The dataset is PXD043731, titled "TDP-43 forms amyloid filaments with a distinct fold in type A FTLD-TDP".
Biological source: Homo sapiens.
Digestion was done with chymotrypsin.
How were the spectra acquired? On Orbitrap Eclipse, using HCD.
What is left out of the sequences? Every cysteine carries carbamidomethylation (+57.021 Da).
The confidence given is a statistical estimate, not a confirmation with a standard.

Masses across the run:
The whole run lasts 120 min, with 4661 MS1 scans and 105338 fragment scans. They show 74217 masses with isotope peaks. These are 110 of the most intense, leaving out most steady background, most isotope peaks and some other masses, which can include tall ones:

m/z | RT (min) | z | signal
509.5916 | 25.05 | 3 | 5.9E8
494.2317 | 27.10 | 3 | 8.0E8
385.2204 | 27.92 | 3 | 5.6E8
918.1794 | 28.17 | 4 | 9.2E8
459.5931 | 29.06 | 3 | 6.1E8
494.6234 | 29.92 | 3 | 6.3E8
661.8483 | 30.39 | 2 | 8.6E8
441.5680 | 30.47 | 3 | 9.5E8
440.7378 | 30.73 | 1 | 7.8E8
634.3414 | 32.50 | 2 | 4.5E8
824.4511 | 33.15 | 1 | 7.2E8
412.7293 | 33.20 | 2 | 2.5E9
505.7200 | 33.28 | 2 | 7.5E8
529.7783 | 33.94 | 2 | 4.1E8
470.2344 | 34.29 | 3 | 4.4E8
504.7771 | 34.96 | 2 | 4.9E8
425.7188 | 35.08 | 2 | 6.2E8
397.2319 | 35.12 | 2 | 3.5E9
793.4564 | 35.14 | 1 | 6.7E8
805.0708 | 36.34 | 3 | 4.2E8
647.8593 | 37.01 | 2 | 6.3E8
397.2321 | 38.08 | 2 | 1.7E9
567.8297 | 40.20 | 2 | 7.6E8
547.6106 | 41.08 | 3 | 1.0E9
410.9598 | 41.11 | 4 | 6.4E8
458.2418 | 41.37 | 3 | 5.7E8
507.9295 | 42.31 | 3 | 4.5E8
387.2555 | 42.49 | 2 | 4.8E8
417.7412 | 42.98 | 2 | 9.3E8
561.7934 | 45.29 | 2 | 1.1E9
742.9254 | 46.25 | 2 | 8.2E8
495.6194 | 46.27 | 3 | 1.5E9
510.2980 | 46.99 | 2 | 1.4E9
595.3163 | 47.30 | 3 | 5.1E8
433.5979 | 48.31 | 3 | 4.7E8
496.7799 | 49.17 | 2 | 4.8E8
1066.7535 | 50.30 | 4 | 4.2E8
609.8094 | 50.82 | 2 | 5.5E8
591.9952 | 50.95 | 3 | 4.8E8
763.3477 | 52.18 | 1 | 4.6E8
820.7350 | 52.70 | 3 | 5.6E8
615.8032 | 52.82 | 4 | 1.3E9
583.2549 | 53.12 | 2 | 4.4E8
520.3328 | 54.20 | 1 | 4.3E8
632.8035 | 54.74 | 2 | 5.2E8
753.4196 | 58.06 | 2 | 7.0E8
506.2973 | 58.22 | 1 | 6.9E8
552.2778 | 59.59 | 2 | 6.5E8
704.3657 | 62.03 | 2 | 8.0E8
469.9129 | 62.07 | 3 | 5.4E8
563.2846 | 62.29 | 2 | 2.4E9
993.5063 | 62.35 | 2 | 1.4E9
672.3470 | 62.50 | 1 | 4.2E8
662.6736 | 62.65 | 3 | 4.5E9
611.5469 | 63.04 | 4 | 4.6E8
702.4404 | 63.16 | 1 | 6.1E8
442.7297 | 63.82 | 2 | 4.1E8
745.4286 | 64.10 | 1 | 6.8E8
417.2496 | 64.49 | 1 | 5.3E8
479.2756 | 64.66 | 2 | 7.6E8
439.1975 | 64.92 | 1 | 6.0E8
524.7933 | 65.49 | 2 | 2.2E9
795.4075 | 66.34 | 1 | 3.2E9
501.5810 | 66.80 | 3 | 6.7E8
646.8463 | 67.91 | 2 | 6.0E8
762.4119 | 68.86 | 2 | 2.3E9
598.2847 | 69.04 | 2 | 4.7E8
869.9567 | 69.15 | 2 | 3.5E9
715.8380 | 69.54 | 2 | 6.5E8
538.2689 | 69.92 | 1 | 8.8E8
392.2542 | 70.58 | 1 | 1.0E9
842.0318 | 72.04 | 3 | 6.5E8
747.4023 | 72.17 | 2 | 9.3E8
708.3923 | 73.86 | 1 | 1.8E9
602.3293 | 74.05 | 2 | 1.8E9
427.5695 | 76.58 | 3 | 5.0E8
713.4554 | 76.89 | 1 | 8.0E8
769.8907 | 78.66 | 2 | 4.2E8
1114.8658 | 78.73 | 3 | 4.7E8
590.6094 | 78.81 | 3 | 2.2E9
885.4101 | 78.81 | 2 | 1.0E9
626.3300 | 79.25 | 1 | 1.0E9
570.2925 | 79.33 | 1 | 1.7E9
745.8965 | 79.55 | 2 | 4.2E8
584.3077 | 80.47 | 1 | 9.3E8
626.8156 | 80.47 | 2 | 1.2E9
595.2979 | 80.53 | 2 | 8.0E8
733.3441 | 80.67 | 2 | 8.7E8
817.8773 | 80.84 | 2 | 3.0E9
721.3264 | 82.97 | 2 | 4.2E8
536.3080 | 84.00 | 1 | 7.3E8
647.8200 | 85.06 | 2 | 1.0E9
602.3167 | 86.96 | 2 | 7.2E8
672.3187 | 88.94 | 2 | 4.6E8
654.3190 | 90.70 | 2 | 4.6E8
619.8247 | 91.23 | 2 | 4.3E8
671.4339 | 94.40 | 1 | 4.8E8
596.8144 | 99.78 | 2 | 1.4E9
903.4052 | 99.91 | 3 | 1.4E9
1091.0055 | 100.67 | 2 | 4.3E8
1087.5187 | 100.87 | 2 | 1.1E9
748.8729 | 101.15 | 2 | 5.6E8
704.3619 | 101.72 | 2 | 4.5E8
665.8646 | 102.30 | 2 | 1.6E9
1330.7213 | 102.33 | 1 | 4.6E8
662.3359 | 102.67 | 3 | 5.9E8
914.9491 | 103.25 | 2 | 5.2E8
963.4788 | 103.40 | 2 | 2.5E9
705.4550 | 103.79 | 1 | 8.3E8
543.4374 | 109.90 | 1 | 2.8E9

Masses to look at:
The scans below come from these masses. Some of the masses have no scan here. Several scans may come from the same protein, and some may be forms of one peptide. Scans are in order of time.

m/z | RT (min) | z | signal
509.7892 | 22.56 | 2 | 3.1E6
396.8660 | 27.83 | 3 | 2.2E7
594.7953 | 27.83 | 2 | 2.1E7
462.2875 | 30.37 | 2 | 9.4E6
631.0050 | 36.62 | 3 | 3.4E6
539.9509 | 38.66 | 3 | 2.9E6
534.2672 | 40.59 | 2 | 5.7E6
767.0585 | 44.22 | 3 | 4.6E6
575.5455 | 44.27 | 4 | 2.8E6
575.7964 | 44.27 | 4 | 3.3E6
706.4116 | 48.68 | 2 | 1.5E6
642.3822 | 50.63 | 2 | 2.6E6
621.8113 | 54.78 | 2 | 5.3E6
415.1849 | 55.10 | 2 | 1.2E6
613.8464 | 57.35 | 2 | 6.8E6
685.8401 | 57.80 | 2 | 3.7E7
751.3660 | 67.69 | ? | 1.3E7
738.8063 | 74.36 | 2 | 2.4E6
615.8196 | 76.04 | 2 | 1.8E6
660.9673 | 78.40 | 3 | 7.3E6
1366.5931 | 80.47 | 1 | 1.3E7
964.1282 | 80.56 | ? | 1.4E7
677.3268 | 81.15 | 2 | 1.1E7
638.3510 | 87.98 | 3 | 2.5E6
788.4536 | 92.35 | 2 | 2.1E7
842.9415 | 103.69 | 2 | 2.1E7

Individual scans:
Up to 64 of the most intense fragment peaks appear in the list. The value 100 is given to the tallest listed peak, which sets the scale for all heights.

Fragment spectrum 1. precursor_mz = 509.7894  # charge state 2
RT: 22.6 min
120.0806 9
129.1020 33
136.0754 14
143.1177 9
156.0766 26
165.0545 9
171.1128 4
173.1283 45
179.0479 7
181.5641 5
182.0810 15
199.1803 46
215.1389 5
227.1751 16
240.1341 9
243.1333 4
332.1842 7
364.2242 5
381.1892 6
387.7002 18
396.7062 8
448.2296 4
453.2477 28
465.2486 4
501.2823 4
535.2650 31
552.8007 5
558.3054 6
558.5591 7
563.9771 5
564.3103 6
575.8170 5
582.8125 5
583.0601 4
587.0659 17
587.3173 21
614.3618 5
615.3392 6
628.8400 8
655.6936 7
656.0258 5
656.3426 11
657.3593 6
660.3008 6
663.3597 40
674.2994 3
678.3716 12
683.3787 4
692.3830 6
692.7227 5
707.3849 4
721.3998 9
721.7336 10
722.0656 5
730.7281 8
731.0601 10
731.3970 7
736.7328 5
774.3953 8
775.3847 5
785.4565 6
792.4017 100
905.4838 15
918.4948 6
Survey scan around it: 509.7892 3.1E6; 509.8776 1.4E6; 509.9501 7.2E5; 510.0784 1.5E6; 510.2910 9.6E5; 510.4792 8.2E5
Labelled peaks:
y(6) 792.4017
a(2) 199.1803
y(5) 663.3597
y(4) 535.2650
y(7)²⁺ 453.2477
y(6)-H2O²⁺ 387.7002
b(2) 227.1751
y(7) 905.4838
y(6)²⁺ 396.7062
y(6)-H2O 774.3953
y(1) 179.0479
y(5)²⁺ 332.1842
internal-LE-CO 215.1389
y(6)-NH3 775.3847
b(6)²⁺ 364.2242
parent-NH3²⁺ 501.2823
internal-LE 243.1333
y(3) 448.2296
Sequence: LLEKSRIC 0.99
From: Unconventional myosin-VI (MYO6, Q9UM54)

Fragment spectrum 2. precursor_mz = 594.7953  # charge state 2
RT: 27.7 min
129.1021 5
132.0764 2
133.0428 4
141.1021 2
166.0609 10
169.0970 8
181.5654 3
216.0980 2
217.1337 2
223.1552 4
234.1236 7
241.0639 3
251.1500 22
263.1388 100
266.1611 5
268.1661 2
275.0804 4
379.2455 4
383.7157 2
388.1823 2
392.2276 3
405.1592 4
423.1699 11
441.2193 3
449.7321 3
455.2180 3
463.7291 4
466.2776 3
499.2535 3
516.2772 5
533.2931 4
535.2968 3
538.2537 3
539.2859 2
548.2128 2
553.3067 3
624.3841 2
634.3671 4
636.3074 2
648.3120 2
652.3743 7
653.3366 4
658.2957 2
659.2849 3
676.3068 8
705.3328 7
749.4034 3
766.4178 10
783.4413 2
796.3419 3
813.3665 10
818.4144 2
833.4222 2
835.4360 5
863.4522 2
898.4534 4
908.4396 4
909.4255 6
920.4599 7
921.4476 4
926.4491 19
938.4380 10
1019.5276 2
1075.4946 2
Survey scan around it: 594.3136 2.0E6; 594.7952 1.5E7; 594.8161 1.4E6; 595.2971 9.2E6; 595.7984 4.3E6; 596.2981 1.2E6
Labelled peaks:
y(2) 263.1388
b(2) 251.1500
b(8) 926.4491
y(3) 423.1699
y(8) 938.4380
b(7) 766.4178
b(6) 652.3743
b(8)-NH3 909.4255
internal-HK 266.1611
a(2) 223.1552
y(3)-H2O 405.1592
b(6)-H2O 634.3671
Imm-C(cam) 133.0428
internal-NC 275.0804
b(8)²⁺ 463.7291
b(8)-H2O 908.4396
a(8) 898.4534
b(3) 379.2455
b(4) 466.2776
y(9)²⁺ 538.2537
b(8)-NH3²⁺ 455.2180
b(5) 553.3067
b(5)-H2O 535.2968
internal-SSVN 388.1823
y(9) 1075.4946
a(6) 624.3841
b(7)²⁺ 383.7157
Sequence: IHKSSVNCPF 0.99
From: ATP-dependent RNA helicase A (DHX9, Q08211)

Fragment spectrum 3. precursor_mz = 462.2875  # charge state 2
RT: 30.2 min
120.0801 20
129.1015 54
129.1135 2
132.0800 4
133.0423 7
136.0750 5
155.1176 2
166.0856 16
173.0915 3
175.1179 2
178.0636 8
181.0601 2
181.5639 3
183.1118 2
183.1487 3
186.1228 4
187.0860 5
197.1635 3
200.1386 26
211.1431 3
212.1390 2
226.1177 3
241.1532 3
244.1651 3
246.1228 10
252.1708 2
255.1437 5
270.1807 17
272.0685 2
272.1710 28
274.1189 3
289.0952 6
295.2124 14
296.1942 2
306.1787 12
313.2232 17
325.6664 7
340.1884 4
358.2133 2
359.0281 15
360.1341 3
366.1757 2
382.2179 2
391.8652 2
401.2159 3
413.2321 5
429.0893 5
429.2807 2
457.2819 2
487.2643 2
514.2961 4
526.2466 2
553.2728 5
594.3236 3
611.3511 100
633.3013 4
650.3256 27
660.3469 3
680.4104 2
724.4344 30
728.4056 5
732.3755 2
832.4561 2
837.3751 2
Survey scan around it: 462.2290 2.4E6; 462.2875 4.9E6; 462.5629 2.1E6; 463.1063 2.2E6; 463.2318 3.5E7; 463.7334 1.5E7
Labelled peaks:
y(5) 611.3511
y(6) 724.4344
y(2) 272.1710
b(2) 200.1386
b(3) 313.2232
b(3)-H2O 295.2124
y(5)²⁺ 306.1787
y(2)-NH3 255.1437
internal-PIE 340.1884
y(4) 514.2961
y(3) 401.2159
internal-LP 211.1431
internal-LP-CO 183.1487
y(5)-NH3 594.3236
b(2)-NH3 183.1118
y(1) 175.1179
b(3)-NH3 296.1942
Imm-R 129.1135
Sequence: AKLPIEPR 0.99
From: ATP-dependent RNA helicase A (DHX9, Q08211)

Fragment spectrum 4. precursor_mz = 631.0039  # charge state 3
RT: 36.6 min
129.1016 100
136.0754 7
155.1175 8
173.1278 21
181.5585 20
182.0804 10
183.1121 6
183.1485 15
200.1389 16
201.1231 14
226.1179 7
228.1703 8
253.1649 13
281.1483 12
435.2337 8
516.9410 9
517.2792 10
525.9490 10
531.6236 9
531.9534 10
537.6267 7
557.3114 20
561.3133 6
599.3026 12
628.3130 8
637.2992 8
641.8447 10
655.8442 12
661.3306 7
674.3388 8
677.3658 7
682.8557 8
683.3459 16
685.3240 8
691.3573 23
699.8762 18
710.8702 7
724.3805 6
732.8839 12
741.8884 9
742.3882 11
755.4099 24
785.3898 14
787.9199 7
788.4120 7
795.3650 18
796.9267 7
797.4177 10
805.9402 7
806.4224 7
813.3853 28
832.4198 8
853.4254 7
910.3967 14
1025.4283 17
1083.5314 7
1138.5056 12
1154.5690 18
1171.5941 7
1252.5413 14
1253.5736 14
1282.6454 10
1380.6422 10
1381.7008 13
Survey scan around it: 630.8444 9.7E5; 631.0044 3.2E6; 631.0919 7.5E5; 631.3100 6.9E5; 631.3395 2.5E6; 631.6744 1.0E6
Labelled peaks:
b(14)²⁺ 755.4099
b(13)²⁺ 691.3573
b(13) 1381.7008
b(11)²⁺ 599.3026
b(12)²⁺ 655.8442
y(2) 281.1483
y(1) 182.0804
b(15)-NH3²⁺ 797.4177
b(2) 228.1703
y(15)²⁺ 832.4198
b(13)-NH3²⁺ 682.8557
Imm-Y 136.0754
b(15)-H2O²⁺ 796.9267
b(15)²⁺ 805.9402
Sequence: KVEQANNARDALAKTVY 0.90
From: Unconventional myosin-VI (MYO6, Q9UM54)
Likely interfering peptide: KAVIVKNIDDGTSDRPY/3 at m/z 631.00, with b(2) 200.1389, y(3) 435.2337, y(7) 795.3650, y(10) 1138.5056, y(11) 1252.5413, y(12) 1380.6422

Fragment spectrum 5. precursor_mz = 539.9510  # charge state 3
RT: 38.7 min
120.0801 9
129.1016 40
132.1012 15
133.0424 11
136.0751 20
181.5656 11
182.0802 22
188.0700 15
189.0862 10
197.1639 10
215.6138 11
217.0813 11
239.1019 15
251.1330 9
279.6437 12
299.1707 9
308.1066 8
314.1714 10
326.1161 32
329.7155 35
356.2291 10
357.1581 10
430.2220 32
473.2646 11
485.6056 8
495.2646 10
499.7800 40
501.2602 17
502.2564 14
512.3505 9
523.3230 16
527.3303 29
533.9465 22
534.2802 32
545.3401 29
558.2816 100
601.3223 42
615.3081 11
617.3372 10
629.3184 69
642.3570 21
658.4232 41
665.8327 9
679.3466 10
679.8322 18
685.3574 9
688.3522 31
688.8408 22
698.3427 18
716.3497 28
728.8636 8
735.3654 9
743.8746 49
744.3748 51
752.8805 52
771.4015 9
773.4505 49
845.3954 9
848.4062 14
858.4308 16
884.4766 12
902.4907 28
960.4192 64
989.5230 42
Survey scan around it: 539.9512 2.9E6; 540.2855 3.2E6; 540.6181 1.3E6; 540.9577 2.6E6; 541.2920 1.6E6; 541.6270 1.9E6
Labelled peaks:
b(5) 558.2816
b(6) 629.3184
b(9) 960.4192
b(13)²⁺+i 744.3748
b(13)²⁺ 743.8746
y(6) 773.4505
y(8) 989.5230
a(6) 601.3223
y(5) 658.4232
y(5)²⁺ 329.7155
parent-NH3³⁺ 534.2802
b(3) 430.2220
a(7) 688.3522
y(4)-H2O 527.3303
y(4) 545.3401
b(7) 716.3497
y(7) 902.4907
parent-H2O³⁺ 533.9465
b(7)-H2O 698.3427
b(12)²⁺ 679.8322
b(4) 501.2602
y(1) 132.1012
b(5)²⁺ 279.6437
y(7)-H2O 884.4766
internal-SE 217.0813
b(11)²⁺ 615.3081
b(3)²⁺ 215.6138
a(4) 473.2646
Imm-C(cam) 133.0424
internal-SE-CO 189.0862
y(8)²⁺ 495.2646
b(8) 845.3954
b(4)²⁺ 251.1330
b(13)-NH3²⁺ 735.3654
Sequence: RLCAGASEDIREKL 0.99
From: Unconventional myosin-VI (MYO6, Q9UM54)

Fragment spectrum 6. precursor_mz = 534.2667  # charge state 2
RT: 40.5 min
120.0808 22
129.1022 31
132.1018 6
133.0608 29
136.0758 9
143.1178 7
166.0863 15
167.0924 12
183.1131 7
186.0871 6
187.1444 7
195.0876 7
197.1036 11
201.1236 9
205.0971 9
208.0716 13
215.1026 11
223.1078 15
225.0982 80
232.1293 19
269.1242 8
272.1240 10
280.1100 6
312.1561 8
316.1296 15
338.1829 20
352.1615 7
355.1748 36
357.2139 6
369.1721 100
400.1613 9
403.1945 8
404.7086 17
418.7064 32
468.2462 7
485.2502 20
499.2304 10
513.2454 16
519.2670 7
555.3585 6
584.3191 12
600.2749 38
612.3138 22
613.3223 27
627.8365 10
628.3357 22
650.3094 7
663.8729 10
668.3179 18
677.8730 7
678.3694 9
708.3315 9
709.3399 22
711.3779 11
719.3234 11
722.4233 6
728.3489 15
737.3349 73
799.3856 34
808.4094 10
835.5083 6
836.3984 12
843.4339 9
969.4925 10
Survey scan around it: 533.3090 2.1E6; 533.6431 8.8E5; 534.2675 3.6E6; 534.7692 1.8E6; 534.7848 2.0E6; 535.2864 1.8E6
Labelled peaks:
b(6)²⁺ 369.1721
b(2) 225.0982
b(6) 737.3349
b(5) 600.2749
b(7)²⁺ 418.7064
y(1) 133.0608
Imm-F 120.0808
a(6) 709.3399
b(4) 485.2502
b(3) 338.1829
y(2) 232.1293
internal-HLFD 513.2454
b(7) 836.3984
b(6)-H2O 719.3234
a(2) 197.1036
y(2)-NH3 215.1026
a(7) 808.4094
internal-FDHV 499.2304
internal-FDH 400.1613
y(7) 843.4339
internal-DHV 352.1615
Sequence: SHLFDHVVN 0.99
From: Unconventional myosin-VI (MYO6, Q9UM54)

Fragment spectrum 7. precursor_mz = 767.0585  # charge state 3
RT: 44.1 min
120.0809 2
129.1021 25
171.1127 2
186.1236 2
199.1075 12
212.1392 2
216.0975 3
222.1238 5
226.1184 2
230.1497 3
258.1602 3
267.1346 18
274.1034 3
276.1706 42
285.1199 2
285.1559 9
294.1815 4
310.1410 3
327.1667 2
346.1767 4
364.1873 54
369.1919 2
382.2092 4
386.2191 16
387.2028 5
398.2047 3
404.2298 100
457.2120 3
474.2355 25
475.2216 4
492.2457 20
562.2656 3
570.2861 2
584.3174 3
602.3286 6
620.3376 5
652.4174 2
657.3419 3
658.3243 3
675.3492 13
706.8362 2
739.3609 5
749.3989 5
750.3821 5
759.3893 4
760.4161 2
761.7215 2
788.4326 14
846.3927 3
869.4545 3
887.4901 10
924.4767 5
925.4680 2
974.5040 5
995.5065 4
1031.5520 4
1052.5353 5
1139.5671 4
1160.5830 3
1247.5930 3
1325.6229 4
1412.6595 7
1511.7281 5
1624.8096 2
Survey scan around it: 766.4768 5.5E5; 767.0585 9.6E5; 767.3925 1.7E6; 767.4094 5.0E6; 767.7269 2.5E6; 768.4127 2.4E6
Labelled peaks:
y(2)-H2O 276.1706
y(4)-NH3 492.2457
b(7) 788.4326
b(6) 675.3492
b(8) 887.4901
y(14) 1412.6595
y(6) 739.3609
y(8) 924.4767
y(10) 1052.5353
y(15) 1511.7281
y(11) 1139.5671
y(2) 294.1815
y(13) 1325.6229
b(10) 1031.5520
y(9) 995.5065
b(5) 562.2656
b(11) 1160.5830
internal-SGE 274.1034
b(6)-NH3 658.3243
y(17)²⁺ 869.4545
b(6)-H2O 657.3419
internal-SGA 216.0975
Imm-F 120.0809
y(16) 1624.8096
y(14)²⁺ 706.8362
y(11)²⁺ 570.2861
Sequence: KMSQSIIVSGESGAGKTENTKF 0.99
From: Unconventional myosin-VI (MYO6, Q9UM54)

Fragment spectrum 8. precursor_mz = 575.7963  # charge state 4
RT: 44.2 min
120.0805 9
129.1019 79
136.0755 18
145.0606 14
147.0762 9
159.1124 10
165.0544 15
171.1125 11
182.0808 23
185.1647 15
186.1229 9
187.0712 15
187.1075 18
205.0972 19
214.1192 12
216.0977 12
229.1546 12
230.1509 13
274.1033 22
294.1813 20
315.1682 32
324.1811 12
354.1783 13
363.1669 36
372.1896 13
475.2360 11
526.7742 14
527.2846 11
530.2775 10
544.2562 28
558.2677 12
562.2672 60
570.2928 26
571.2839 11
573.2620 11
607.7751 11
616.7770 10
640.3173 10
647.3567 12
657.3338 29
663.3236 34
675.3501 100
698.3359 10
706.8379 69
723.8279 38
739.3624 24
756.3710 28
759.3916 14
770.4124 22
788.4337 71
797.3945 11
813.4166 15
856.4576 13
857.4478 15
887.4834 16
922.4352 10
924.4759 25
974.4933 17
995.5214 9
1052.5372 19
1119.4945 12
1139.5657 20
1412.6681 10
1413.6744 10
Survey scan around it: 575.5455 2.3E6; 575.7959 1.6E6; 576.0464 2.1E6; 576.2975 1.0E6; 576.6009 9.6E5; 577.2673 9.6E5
Labelled peaks:
b(6) 675.3501
b(7) 788.4337
y(14)²⁺ 706.8379
b(5) 562.2672
y(13)²⁺ 663.3236
b(6)-H2O 657.3338
b(5)-H2O 544.2562
y(15)²⁺ 756.3710
y(11)²⁺ 570.2928
y(8) 924.4759
y(6) 739.3624
internal-SGE 274.1033
y(2) 294.1813
y(11) 1139.5657
y(10) 1052.5372
internal-VS 187.1075
internal-GE 187.0712
internal-SG 145.0606
y(10)²⁺ 526.7742
internal-KT 230.1509
a(6) 647.3567
internal-SQ 216.0977
b(4) 475.2360
parent-NH3⁴⁺ 571.2839
y(14)+i 1413.6744
internal-VS-CO 159.1124
y(14) 1412.6681
y(9) 995.5214
internal-GK 186.1229
Imm-F 120.0805
Sequence: KMSQSIIVSGESGAGKTENTKF with an M+1 precursor 0.99
From: Unconventional myosin-VI (MYO6, Q9UM54)

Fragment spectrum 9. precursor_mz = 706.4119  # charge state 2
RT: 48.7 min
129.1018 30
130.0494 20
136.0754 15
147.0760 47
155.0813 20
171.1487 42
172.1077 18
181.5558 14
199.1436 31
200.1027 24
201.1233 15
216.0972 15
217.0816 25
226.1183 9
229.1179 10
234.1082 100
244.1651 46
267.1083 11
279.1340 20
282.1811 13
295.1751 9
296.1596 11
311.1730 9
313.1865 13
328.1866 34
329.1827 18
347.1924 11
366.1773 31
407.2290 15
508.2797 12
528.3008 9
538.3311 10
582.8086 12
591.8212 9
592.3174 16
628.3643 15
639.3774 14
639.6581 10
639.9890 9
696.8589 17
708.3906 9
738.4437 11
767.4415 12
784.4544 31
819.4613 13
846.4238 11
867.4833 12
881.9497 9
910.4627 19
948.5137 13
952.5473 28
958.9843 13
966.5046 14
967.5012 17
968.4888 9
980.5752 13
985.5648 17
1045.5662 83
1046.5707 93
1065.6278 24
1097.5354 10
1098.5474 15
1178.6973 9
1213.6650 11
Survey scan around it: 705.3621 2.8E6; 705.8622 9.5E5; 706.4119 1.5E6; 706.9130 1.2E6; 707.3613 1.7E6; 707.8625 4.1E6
Labelled peaks:
y(2) 234.1082
y(1) 147.0760
a(2) 171.1487
b(3) 328.1866
b(2) 199.1436
b(7) 784.4544
b(9) 952.5473
y(2)-NH3 217.0816
b(10) 1065.6278
y(1)-NH3 130.0494
y(3)-H2O 329.1827
y(9) 985.5648
y(6) 628.3643
y(2)-H2O 216.0972
internal-VT 201.1233
internal-PAI 282.1811
y(8)-NH3 867.4833
y(11) 1213.6650
y(3) 347.1924
internal-VE 229.1179
internal-QP 226.1183
b(5) 528.3008
Sequence: VVEVTKQPAIISQ 0.99
From: ATP-dependent RNA helicase A (DHX9, Q08211)

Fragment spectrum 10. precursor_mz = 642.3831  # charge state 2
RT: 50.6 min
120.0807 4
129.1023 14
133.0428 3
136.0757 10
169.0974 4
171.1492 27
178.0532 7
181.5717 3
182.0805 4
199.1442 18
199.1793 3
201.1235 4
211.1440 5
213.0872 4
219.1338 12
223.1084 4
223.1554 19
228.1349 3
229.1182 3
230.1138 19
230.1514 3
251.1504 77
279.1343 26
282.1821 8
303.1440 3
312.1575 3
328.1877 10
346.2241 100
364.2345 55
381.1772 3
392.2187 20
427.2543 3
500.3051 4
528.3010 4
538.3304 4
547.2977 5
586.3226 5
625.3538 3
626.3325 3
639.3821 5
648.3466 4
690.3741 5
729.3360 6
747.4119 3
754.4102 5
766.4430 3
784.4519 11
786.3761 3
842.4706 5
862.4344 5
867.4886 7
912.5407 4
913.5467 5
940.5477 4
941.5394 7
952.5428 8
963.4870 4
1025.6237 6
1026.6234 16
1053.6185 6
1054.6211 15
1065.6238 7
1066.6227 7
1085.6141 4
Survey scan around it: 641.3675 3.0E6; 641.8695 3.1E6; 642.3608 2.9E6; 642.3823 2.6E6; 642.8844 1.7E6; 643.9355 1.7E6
Against scan 9, this peptide measures about 128.06 Da lighter. Recurring here: that scan's b(2), b(3), b(5), b(7), b(9) and b(10). Moved by the same mass: that scan's y(3) to 219.1338 (y(2) here), y(6) to 500.3051 (y(5) here), y(11) to 1085.6141 (y(10) here).
Labelled peaks:
a(2) 171.1492
b(2) 199.1442
y(2) 219.1338
b(7) 784.4519
b(3) 328.1877
b(9) 952.5428
b(10)+i 1066.6227
b(10) 1065.6238
y(2)-H2O 201.1235
y(5) 500.3051
y(10) 1085.6141
b(5) 528.3010
b(4) 427.2543
b(7)-H2O 766.4430
Sequence: VVEVTKQPAIIS 0.99
From: ATP-dependent RNA helicase A (DHX9, Q08211)

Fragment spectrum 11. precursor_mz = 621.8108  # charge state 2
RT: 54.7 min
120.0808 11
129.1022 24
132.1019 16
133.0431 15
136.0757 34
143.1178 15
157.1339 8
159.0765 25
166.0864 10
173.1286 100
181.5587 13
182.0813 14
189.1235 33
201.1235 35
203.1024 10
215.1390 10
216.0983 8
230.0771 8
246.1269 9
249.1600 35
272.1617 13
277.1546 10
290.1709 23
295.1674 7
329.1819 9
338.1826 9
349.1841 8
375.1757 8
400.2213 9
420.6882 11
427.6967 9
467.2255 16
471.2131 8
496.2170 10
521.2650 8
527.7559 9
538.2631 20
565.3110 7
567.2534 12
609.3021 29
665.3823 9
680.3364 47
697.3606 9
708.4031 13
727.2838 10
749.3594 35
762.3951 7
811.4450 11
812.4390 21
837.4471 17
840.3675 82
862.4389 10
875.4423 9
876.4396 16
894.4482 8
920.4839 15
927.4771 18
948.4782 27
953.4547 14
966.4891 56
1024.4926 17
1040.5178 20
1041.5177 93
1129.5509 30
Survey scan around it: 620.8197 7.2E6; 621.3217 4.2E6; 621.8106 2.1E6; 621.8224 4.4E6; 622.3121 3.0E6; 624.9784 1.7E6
Labelled peaks:
a(2) 173.1286
b(8) 840.3675
b(7) 680.3364
b(2) 201.1235
y(2) 189.1235
b(6) 609.3021
internal-TG 159.0765
y(3) 290.1709
b(5) 538.2631
y(10)-H2O 1024.4926
b(4) 467.2255
y(1) 132.1019
Imm-C(cam) 133.0431
b(9) 953.4547
y(3)-H2O 272.1617
b(8)²⁺ 420.6882
internal-IT 215.1390
b(10)²⁺ 527.7559
b(3) 338.1826
Sequence: ISHEAAACITGL 0.99
From: ATP-dependent RNA helicase A (DHX9, Q08211)

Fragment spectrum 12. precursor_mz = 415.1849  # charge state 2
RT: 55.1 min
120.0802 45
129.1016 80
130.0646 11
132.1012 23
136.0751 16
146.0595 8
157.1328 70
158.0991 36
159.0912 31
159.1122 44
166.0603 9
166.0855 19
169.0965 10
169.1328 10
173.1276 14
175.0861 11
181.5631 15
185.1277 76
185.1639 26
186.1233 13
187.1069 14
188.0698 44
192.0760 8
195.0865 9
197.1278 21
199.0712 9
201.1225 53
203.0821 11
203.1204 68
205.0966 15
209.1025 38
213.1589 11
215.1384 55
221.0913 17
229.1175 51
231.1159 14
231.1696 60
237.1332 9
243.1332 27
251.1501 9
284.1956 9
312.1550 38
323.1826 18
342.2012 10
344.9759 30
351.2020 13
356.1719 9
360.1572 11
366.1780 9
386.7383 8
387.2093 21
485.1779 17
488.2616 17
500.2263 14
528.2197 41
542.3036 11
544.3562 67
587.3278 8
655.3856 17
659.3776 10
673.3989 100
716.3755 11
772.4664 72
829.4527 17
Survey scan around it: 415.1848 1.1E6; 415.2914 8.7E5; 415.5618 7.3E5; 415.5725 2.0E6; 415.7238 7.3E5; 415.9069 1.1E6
Labelled peaks:
Imm-F 120.0802
b(5) 528.2197
b(2) 209.1025
Imm-W 159.0912
y(1) 205.0966
a(5) 500.2263
b(3) 356.1719
Sequence: AHFDGPW 0.55; else other 0.45
From: Unconventional myosin-VI (MYO6, Q9UM54), if the peptide is right

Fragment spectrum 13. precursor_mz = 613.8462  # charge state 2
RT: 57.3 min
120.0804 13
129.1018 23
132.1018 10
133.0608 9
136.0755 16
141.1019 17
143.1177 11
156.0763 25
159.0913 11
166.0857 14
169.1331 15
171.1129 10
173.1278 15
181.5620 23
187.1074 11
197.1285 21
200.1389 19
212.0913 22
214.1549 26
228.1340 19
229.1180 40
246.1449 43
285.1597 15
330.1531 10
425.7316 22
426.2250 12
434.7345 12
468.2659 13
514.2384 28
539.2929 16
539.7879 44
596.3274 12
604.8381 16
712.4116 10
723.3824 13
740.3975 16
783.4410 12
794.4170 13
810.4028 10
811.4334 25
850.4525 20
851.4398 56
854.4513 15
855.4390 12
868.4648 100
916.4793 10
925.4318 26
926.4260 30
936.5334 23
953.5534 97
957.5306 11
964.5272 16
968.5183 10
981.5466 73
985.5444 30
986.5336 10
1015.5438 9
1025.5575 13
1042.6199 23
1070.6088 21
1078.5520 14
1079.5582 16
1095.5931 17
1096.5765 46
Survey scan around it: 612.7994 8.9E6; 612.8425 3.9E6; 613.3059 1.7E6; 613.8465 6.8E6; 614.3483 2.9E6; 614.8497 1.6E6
Labelled peaks:
b(9) 868.4648
a(10) 953.5534
b(10) 981.5466
b(9)-NH3 851.4398
b(11)-NH3²⁺ 539.7879
y(2) 246.1449
y(2)-NH3 229.1180
y(10) 985.5444
a(2) 214.1549
b(8) 811.4334
b(9)-H2O²⁺ 425.7316
b(9)-H2O 850.4525
y(2)-H2O 228.1340
b(11) 1095.5931
parent-H2O²⁺ 604.8381
b(11)-H2O²⁺ 539.2929
b(7) 740.3975
b(11)-NH3+i 1079.5582
b(10)-NH3 964.5272
b(11)-NH3 1078.5520
b(8)-NH3 794.4170
b(7)-NH3 723.3824
b(9)-NH3²⁺ 426.2250
a(8) 783.4410
b(9)²⁺ 434.7345
internal-GI-CO 143.1177
internal-GI 171.1129
y(1) 132.1018
y(10)-NH3 968.5183
a(7) 712.4116
Sequence: QISRPSAAGINL 0.99
From: ATP-dependent RNA helicase A (DHX9, Q08211)

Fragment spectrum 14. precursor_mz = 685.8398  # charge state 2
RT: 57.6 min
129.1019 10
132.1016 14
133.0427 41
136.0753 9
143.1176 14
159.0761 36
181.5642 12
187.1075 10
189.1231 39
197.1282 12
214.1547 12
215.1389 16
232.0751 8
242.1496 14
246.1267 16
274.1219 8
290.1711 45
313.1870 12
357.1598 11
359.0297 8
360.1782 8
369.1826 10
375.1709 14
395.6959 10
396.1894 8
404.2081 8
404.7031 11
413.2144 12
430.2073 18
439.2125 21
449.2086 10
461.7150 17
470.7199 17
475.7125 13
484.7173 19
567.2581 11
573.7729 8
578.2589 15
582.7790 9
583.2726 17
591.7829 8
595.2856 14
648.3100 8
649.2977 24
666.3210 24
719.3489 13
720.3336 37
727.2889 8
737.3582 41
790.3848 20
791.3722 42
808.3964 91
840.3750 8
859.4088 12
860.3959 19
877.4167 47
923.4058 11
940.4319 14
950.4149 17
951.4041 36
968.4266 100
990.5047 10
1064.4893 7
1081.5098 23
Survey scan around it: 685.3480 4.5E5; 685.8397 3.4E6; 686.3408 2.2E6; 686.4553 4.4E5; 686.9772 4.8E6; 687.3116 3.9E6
Against scan 11, the neutral mass is about 128.06 Da heavier. The peaks in common include that scan's y(1), y(2) and y(3). Moved by the same mass: that scan's b(4) to 595.2856 (b(5) here), b(5) to 666.3210 (b(6) here), b(6) to 737.3582 (b(7) here), b(7) to 808.3964 (b(8) here), b(8) to 968.4266 (b(9) here).
Labelled peaks:
b(9) 968.4266
b(8) 808.3964
y(3) 290.1711
b(8)-NH3 791.3722
b(7) 737.3582
Imm-C(cam) 133.0427
y(2) 189.1231
b(7)-NH3 720.3336
b(9)-NH3 951.4041
internal-TG 159.0761
b(6) 666.3210
b(6)-NH3 649.2977
b(10) 1081.5098
b(8)-H2O 790.3848
b(9)²⁺ 484.7173
b(9)-H2O 950.4149
b(11)-NH3²⁺ 583.2726
internal-IT 215.1389
internal-CI-CO 246.1267
b(5)-NH3 578.2589
y(1) 132.1016
internal-CIT 375.1709
a(9) 940.4319
b(2) 242.1496
b(5) 595.2856
b(9)-H2O²⁺ 475.7125
b(7)-H2O 719.3489
internal-IT-H2O 197.1282
a(2) 214.1547
b(8)²⁺ 404.7031
internal-CIT-H2O 357.1598
b(7)²⁺ 369.1826
b(8)-H2O²⁺ 395.6959
b(11)-H2O²⁺ 582.7790
internal-AC 232.0751
internal-CI 274.1219
b(8)-NH3²⁺ 396.1894
b(7)-H2O²⁺ 360.1782
b(11)²⁺ 591.7829
b(6)-H2O 648.3100
b(10)-NH3 1064.4893
Sequence: QISHEAAACITGL 0.99
From: ATP-dependent RNA helicase A (DHX9, Q08211)

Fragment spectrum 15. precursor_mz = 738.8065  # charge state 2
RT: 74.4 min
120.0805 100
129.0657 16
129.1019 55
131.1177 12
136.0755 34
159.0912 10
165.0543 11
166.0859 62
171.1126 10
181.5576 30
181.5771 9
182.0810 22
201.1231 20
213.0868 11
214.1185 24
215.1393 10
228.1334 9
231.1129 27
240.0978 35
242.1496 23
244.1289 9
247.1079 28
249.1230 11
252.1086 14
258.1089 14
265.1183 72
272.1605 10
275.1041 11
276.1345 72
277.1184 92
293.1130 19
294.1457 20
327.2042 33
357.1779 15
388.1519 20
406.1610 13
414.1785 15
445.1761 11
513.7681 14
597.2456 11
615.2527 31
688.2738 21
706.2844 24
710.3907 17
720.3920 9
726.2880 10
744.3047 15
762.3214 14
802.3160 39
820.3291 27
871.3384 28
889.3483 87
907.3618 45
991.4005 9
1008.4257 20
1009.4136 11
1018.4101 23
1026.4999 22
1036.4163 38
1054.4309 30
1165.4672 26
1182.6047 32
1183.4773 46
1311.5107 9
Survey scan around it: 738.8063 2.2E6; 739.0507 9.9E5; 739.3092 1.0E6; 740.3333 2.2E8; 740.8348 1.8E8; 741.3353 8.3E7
Labelled peaks:
Imm-F 120.0805
y(2)-NH3 277.1184
b(7)-H2O 889.3483
a(2) 265.1183
y(2)-H2O 276.1345
y(1) 166.0859
b(9) 1183.4773
b(7) 907.3618
b(6)-H2O 802.3160
b(8)-H2O 1036.4163
internal-EQ-H2O 240.0978
Imm-Y 136.0755
b(8) 1054.4309
b(6) 820.3291
b(9)-H2O 1165.4672
b(5) 706.2844
b(5)-H2O 688.2738
y(2) 294.1457
b(2) 293.1130
internal-FEH 414.1785
internal-HN 252.1086
internal-EQ 258.1089
y(3)-NH3 406.1610
b(2)-H2O 275.1041
b(7)-H2O²⁺ 445.1761
Sequence: EYFEHNSFEQF 0.99
From: Unconventional myosin-VI (MYO6, Q9UM54)

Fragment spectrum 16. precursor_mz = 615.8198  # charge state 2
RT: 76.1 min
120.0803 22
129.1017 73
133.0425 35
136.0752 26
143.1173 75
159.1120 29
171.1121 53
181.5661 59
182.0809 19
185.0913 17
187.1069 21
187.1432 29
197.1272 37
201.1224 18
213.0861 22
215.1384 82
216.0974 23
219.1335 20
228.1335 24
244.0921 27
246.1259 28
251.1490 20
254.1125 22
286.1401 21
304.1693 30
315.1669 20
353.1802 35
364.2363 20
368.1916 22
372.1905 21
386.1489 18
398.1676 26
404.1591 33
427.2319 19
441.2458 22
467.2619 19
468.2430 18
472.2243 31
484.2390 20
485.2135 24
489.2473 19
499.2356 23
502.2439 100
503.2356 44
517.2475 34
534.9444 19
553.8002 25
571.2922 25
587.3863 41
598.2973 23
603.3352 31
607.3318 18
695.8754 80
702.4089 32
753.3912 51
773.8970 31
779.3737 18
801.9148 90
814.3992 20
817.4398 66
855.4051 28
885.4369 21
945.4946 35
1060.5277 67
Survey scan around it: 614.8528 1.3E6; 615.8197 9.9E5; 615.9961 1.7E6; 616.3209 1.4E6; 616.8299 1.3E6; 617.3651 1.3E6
Labelled peaks:
a(2) 143.1173
y(9) 1060.5277
y(7) 817.4398
b(2) 171.1121
y(5) 587.3863
y(8) 945.4946
y(6) 702.4089
b(3) 286.1401
y(2) 219.1335
y(2)-H2O 201.1224
Sequence: GLDQDDLRVSL 0.99
From: Unconventional myosin-VI (MYO6, Q9UM54)

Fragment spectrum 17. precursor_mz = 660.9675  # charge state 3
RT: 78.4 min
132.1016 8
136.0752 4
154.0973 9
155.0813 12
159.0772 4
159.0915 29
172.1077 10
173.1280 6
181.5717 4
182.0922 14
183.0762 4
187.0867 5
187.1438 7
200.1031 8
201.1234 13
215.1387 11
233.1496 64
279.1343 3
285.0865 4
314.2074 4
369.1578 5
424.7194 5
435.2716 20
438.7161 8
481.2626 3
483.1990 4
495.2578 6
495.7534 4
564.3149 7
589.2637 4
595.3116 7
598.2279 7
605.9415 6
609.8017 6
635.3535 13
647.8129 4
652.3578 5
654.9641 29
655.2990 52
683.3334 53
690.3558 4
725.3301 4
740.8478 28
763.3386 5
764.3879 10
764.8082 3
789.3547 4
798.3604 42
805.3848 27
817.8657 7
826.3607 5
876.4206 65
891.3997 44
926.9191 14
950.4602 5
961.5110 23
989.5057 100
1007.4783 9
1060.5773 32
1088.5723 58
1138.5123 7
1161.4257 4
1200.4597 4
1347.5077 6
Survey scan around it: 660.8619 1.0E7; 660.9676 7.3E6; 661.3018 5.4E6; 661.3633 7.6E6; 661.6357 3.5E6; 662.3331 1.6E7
Labelled peaks:
y(12)²⁺ 683.3334
parent-H2O³⁺+i 655.2990
y(15)²⁺ 891.3997
y(14)²⁺ 798.3604
parent-H2O³⁺ 654.9641
Imm-W 159.0915
y(13)²⁺ 740.8478
y(3) 435.2716
y(16)²⁺ 926.9191
b(2)-H2O 182.0922
y(5) 635.3535
a(2) 172.1077
y(6) 764.3879
y(9) 1007.4783
b(2) 200.1031
y(4) 564.3149
b(5)-H2O 598.2279
y(10) 1138.5123
y(8) 950.4602
b(3)-NH3 369.1578
b(2)-NH3 183.0762
y(11)²⁺ 647.8129
b(4)-H2O 483.1990
y(14)-H2O²⁺ 789.3547
b(14)-H2O²⁺ 764.8082
Sequence: QAWDDARMGGEEAEIRF 0.99
From: ATP-dependent RNA helicase A (DHX9, Q08211)

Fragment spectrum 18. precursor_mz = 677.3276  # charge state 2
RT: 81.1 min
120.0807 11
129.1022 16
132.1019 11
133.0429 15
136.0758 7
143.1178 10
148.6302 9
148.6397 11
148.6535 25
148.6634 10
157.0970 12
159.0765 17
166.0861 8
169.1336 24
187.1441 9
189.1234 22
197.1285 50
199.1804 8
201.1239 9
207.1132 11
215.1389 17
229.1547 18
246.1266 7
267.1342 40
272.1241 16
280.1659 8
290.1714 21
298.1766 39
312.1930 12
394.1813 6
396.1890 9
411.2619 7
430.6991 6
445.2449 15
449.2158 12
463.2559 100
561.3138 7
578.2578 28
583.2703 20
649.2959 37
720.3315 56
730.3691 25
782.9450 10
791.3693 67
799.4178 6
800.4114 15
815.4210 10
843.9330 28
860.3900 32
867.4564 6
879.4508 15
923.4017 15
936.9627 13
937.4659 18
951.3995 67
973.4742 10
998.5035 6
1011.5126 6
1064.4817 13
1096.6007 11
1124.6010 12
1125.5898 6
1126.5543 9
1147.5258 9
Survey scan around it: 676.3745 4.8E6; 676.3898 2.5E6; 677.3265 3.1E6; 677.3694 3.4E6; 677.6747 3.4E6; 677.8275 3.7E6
Relative to scan 14, this peptide measures about 17.02 Da lighter. The peaks in common include that scan's y(1), y(2) and y(3). Shifted by that mass, divided by the ion's charge: scan 14's b(5) to 578.2578, b(6) to 649.2959, b(7) to 720.3315, b(8) to 791.3693, b(8)²⁺ to 396.1890.
Labelled peaks:
b(9) 951.3995
b(8) 791.3693
b(7) 720.3315
a(2) 197.1285
b(6) 649.2959
b(5) 578.2578
y(2) 189.1234
y(3) 290.1714
b(11)²⁺ 583.2703
internal-EAA 272.1241
a(9) 923.4017
Imm-C(cam) 133.0429
b(10) 1064.4817
b(4) 449.2158
y(1) 132.1019
b(2)-H2O 207.1132
b(11)-H2O 1147.5258
b(8)²⁺ 396.1890
Sequence: [Gln->pyro-Glu]-QISHEAAACITGL 0.99
From: ATP-dependent RNA helicase A (DHX9, Q08211)

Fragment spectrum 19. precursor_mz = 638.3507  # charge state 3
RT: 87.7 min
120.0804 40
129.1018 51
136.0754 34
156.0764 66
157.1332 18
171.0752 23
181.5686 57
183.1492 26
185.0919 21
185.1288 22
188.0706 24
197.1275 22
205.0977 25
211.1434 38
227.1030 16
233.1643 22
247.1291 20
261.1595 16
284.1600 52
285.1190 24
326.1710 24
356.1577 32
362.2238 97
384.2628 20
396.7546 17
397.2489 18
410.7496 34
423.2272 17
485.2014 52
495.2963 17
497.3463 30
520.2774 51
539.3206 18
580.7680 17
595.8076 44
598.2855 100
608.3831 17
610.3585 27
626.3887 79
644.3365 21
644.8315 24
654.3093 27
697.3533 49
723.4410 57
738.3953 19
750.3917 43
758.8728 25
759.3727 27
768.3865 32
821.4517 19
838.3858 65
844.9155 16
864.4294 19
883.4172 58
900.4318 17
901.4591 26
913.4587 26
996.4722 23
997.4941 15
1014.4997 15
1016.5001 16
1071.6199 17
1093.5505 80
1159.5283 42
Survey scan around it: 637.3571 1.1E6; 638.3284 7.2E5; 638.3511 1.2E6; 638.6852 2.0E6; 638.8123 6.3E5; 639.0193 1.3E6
Labelled peaks:
y(5) 598.2855
b(7)²⁺ 362.2238
y(10) 1093.5505
b(6) 626.3887
y(1) 156.0764
y(8) 883.4172
b(7) 723.4410
y(4) 485.2014
internal-PPPLD 520.2774
y(6) 697.3533
y(11)²⁺ 595.8076
internal-PL 211.1434
b(8)²⁺ 410.7496
y(7) 768.3865
y(3) 356.1577
b(5) 497.3463
internal-PL-CO 183.1492
y(2) 285.1190
internal-PLD 326.1710
b(2) 185.1288
y(12)²⁺ 644.3365
b(4) 384.2628
a(2) 157.1332
internal-PPLD 423.2272
b(6)-H2O 608.3831
internal-EP 227.1030
Sequence: LAKAIEPPPLDAVIEAEH 0.99
From: ATP-dependent RNA helicase A (DHX9, Q08211)

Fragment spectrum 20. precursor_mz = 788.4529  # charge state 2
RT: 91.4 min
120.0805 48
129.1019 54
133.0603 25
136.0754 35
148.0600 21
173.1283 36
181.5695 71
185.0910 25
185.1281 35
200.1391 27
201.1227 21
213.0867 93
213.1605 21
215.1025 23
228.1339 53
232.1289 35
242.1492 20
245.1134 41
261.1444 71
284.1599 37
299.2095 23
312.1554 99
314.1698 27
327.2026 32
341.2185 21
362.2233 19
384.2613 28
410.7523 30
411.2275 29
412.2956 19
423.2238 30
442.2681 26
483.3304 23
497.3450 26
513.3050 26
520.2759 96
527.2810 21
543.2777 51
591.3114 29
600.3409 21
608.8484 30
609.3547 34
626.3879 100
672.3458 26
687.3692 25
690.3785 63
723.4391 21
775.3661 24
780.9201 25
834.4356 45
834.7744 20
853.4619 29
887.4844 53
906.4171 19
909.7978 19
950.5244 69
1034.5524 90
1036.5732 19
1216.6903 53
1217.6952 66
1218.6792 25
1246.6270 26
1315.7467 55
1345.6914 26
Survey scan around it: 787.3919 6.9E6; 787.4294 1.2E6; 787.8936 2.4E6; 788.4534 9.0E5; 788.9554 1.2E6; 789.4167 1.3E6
Against scan 19, this peptide measures about 337.14 Da lighter. Recurring here: that scan's b(2), b(4), b(5), b(6), b(7), b(7)²⁺ and b(8)²⁺. Shifted by that mass: that scan's y(4) to 148.0600 (y(1) here), y(5) to 261.1444 (y(2) here).
Labelled peaks:
b(6) 626.3879
internal-PPPLD 520.2759
y(2) 261.1444
y(9) 950.5244
b(12)+i 1217.6952
b(13) 1315.7467
b(12) 1216.6903
b(2) 185.1281
b(6)-NH3 609.3547
b(8)²⁺ 410.7523
internal-PPLD 423.2238
b(12)²⁺ 608.8484
y(8) 853.4619
internal-PPPLDA 591.3114
b(4) 384.2613
internal-AIE 314.1698
internal-KAIE 442.2681
b(5) 497.3450
b(7) 723.4391
b(12)-NH3²⁺ 600.3409
y(1) 148.0600
b(7)²⁺ 362.2233
Sequence: LAKAIEPPPLDAVIE 0.99
From: ATP-dependent RNA helicase A (DHX9, Q08211)

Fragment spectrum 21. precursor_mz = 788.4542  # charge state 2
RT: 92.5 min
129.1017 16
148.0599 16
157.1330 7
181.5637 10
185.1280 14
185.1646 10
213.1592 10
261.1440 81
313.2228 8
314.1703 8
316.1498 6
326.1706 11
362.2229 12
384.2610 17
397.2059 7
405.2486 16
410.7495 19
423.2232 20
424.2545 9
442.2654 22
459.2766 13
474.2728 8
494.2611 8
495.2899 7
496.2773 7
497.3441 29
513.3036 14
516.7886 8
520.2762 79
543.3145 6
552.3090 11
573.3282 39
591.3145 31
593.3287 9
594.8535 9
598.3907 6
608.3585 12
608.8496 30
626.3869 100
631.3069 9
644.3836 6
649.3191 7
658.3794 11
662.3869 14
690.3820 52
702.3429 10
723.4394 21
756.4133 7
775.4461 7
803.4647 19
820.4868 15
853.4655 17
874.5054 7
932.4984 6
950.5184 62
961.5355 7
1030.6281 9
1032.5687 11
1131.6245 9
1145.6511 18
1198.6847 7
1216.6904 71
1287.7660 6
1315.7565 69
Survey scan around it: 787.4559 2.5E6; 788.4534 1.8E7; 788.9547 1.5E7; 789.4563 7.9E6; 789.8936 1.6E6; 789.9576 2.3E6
The same precursor as scan 20. The peaks in common include that scan's b(8)²⁺, b(12), b(12)²⁺, b(13), y(1), y(2), y(8) and y(9).
Labelled peaks:
b(6) 626.3869
y(2) 261.1440
internal-PPPLD 520.2762
b(12) 1216.6904
b(13) 1315.7565
y(9) 950.5184
b(11)²⁺ 573.3282
internal-PPPLDA 591.3145
b(12)²⁺ 608.8496
b(5) 497.3441
internal-KAIE 442.2654
b(7) 723.4394
internal-PPLD 423.2232
b(8)²⁺ 410.7495
b(8)-NH3 803.4647
b(11) 1145.6511
y(8) 853.4655
b(4) 384.2610
y(1) 148.0599
internal-PPPL 405.2486
b(8) 820.4868
b(2) 185.1280
b(9)²⁺ 459.2766
b(7)²⁺ 362.2229
internal-PLD 326.1706
b(13)²⁺ 658.3794
internal-VI 213.1592
internal-VI-CO 185.1646
b(10) 1030.6281
internal-PPLDAV 593.3287
b(3) 313.2228
internal-PPLDA 494.2611
internal-AIE 314.1703
b(12)-H2O 1198.6847
y(7) 756.4133
internal-PLDAV 496.2773
a(2) 157.1330
internal-PLDA 397.2059
a(6) 598.3907
y(9)-H2O 932.4984
a(13) 1287.7660
Sequence: LAKAIEPPPLDAVIE 0.99
From: ATP-dependent RNA helicase A (DHX9, Q08211)

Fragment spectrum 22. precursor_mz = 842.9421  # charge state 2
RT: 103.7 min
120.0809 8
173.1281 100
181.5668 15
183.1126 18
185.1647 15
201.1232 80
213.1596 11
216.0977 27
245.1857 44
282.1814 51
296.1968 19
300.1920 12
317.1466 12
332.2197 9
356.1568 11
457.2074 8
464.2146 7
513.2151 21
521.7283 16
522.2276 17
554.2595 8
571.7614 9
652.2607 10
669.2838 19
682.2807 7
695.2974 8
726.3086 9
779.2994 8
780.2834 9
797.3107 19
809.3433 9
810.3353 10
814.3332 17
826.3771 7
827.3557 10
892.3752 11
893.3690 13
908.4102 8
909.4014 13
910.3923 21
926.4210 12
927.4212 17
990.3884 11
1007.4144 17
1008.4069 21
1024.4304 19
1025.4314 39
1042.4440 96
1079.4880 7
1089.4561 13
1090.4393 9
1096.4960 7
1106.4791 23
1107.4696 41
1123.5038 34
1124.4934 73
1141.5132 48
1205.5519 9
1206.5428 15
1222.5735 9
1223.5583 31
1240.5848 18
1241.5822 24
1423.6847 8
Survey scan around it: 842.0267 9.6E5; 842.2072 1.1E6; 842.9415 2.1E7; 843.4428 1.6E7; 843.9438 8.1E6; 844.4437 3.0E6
Labelled peaks:
internal-IS-CO 173.1281
b(10) 1042.4440
internal-IS 201.1232
b(11)-NH3 1124.4934
internal-VIS-H2O 282.1814
b(11) 1141.5132
y(2) 245.1857
b(10)-NH3 1025.4314
b(11)-H2O 1123.5038
b(12)-NH3 1223.5583
b(2) 216.0977
b(12)+i 1241.5822
b(9)-NH3 910.3923
b(10)-H2O 1024.4304
internal-PDNNLD 669.2838
b(8)-NH3 797.3107
internal-IS-H2O 183.1126
b(12) 1240.5848
b(8) 814.3332
b(9) 927.4212
internal-VI-CO 185.1647
b(9)-H2O 909.4014
internal-VIS 300.1920
b(3) 317.1466
b(4)-H2O 356.1568
internal-VI 213.1596
b(12)-H2O 1222.5735
y(3) 332.2197
internal-DNNL 457.2074
internal-PDNNL 554.2595
b(14)-NH3 1423.6847
b(7)-H2O 682.2807
Sequence: TNTGPDNNLDVVISLL 0.99
From: ATP-dependent RNA helicase A (DHX9, Q08211)

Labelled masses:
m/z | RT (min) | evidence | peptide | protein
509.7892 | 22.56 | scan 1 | LLEKSRIC | MYO6
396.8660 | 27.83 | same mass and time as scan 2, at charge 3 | IHKSSVNCPF | DHX9
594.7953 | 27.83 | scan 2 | IHKSSVNCPF | DHX9
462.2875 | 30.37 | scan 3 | AKLPIEPR | DHX9
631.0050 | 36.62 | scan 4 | KVEQANNARDALAKTVY | MYO6
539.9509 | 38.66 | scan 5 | RLCAGASEDIREKL | MYO6
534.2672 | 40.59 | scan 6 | SHLFDHVVN | MYO6
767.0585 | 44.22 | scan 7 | KMSQSIIVSGESGAGKTENTKF | MYO6
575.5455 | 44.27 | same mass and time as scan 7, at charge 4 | KMSQSIIVSGESGAGKTENTKF | MYO6
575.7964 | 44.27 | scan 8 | KMSQSIIVSGESGAGKTENTKF with an M+1 precursor | MYO6
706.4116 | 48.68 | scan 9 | VVEVTKQPAIISQ | DHX9
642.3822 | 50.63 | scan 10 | VVEVTKQPAIIS | DHX9
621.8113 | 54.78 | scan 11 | ISHEAAACITGL | DHX9
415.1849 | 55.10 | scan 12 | AHFDGPW (uncertain) | MYO6, if the peptide is right
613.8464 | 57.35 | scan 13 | QISRPSAAGINL | DHX9
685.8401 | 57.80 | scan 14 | QISHEAAACITGL | DHX9
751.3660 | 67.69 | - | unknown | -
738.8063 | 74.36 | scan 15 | EYFEHNSFEQF | MYO6
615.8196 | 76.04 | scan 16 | GLDQDDLRVSL | MYO6
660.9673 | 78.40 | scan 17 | QAWDDARMGGEEAEIRF | DHX9
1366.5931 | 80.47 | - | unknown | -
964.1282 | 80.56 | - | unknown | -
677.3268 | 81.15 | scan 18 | [Gln->pyro-Glu]-QISHEAAACITGL | DHX9
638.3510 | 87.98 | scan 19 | LAKAIEPPPLDAVIEAEH | DHX9
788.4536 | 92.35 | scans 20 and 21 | LAKAIEPPPLDAVIE | DHX9
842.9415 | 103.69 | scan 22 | TNTGPDNNLDVVISLL | DHX9

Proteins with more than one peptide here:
- Scans 1, 4, 5, 6, 7, 8, 15 and 16: 7 peptides of Unconventional myosin-VI (MYO6, Q9UM54). These scans cover residues 142-163, 229-236, 250-263, 380-390, 412-437 and 461-471 of its 1294 residues. Scan 12 may belong here too.
- Scans 2, 3, 9, 10, 11, 13, 14, 17, 18, 19, 20, 21 and 22: 11 peptides of ATP-dependent RNA helicase A (DHX9, Q08211). These scans cover residues 817-834, 856-863, 923-939, 980-995, 1022-1031, 1091-1103, 1111-1123 and 1137-1148 of its 1270 residues.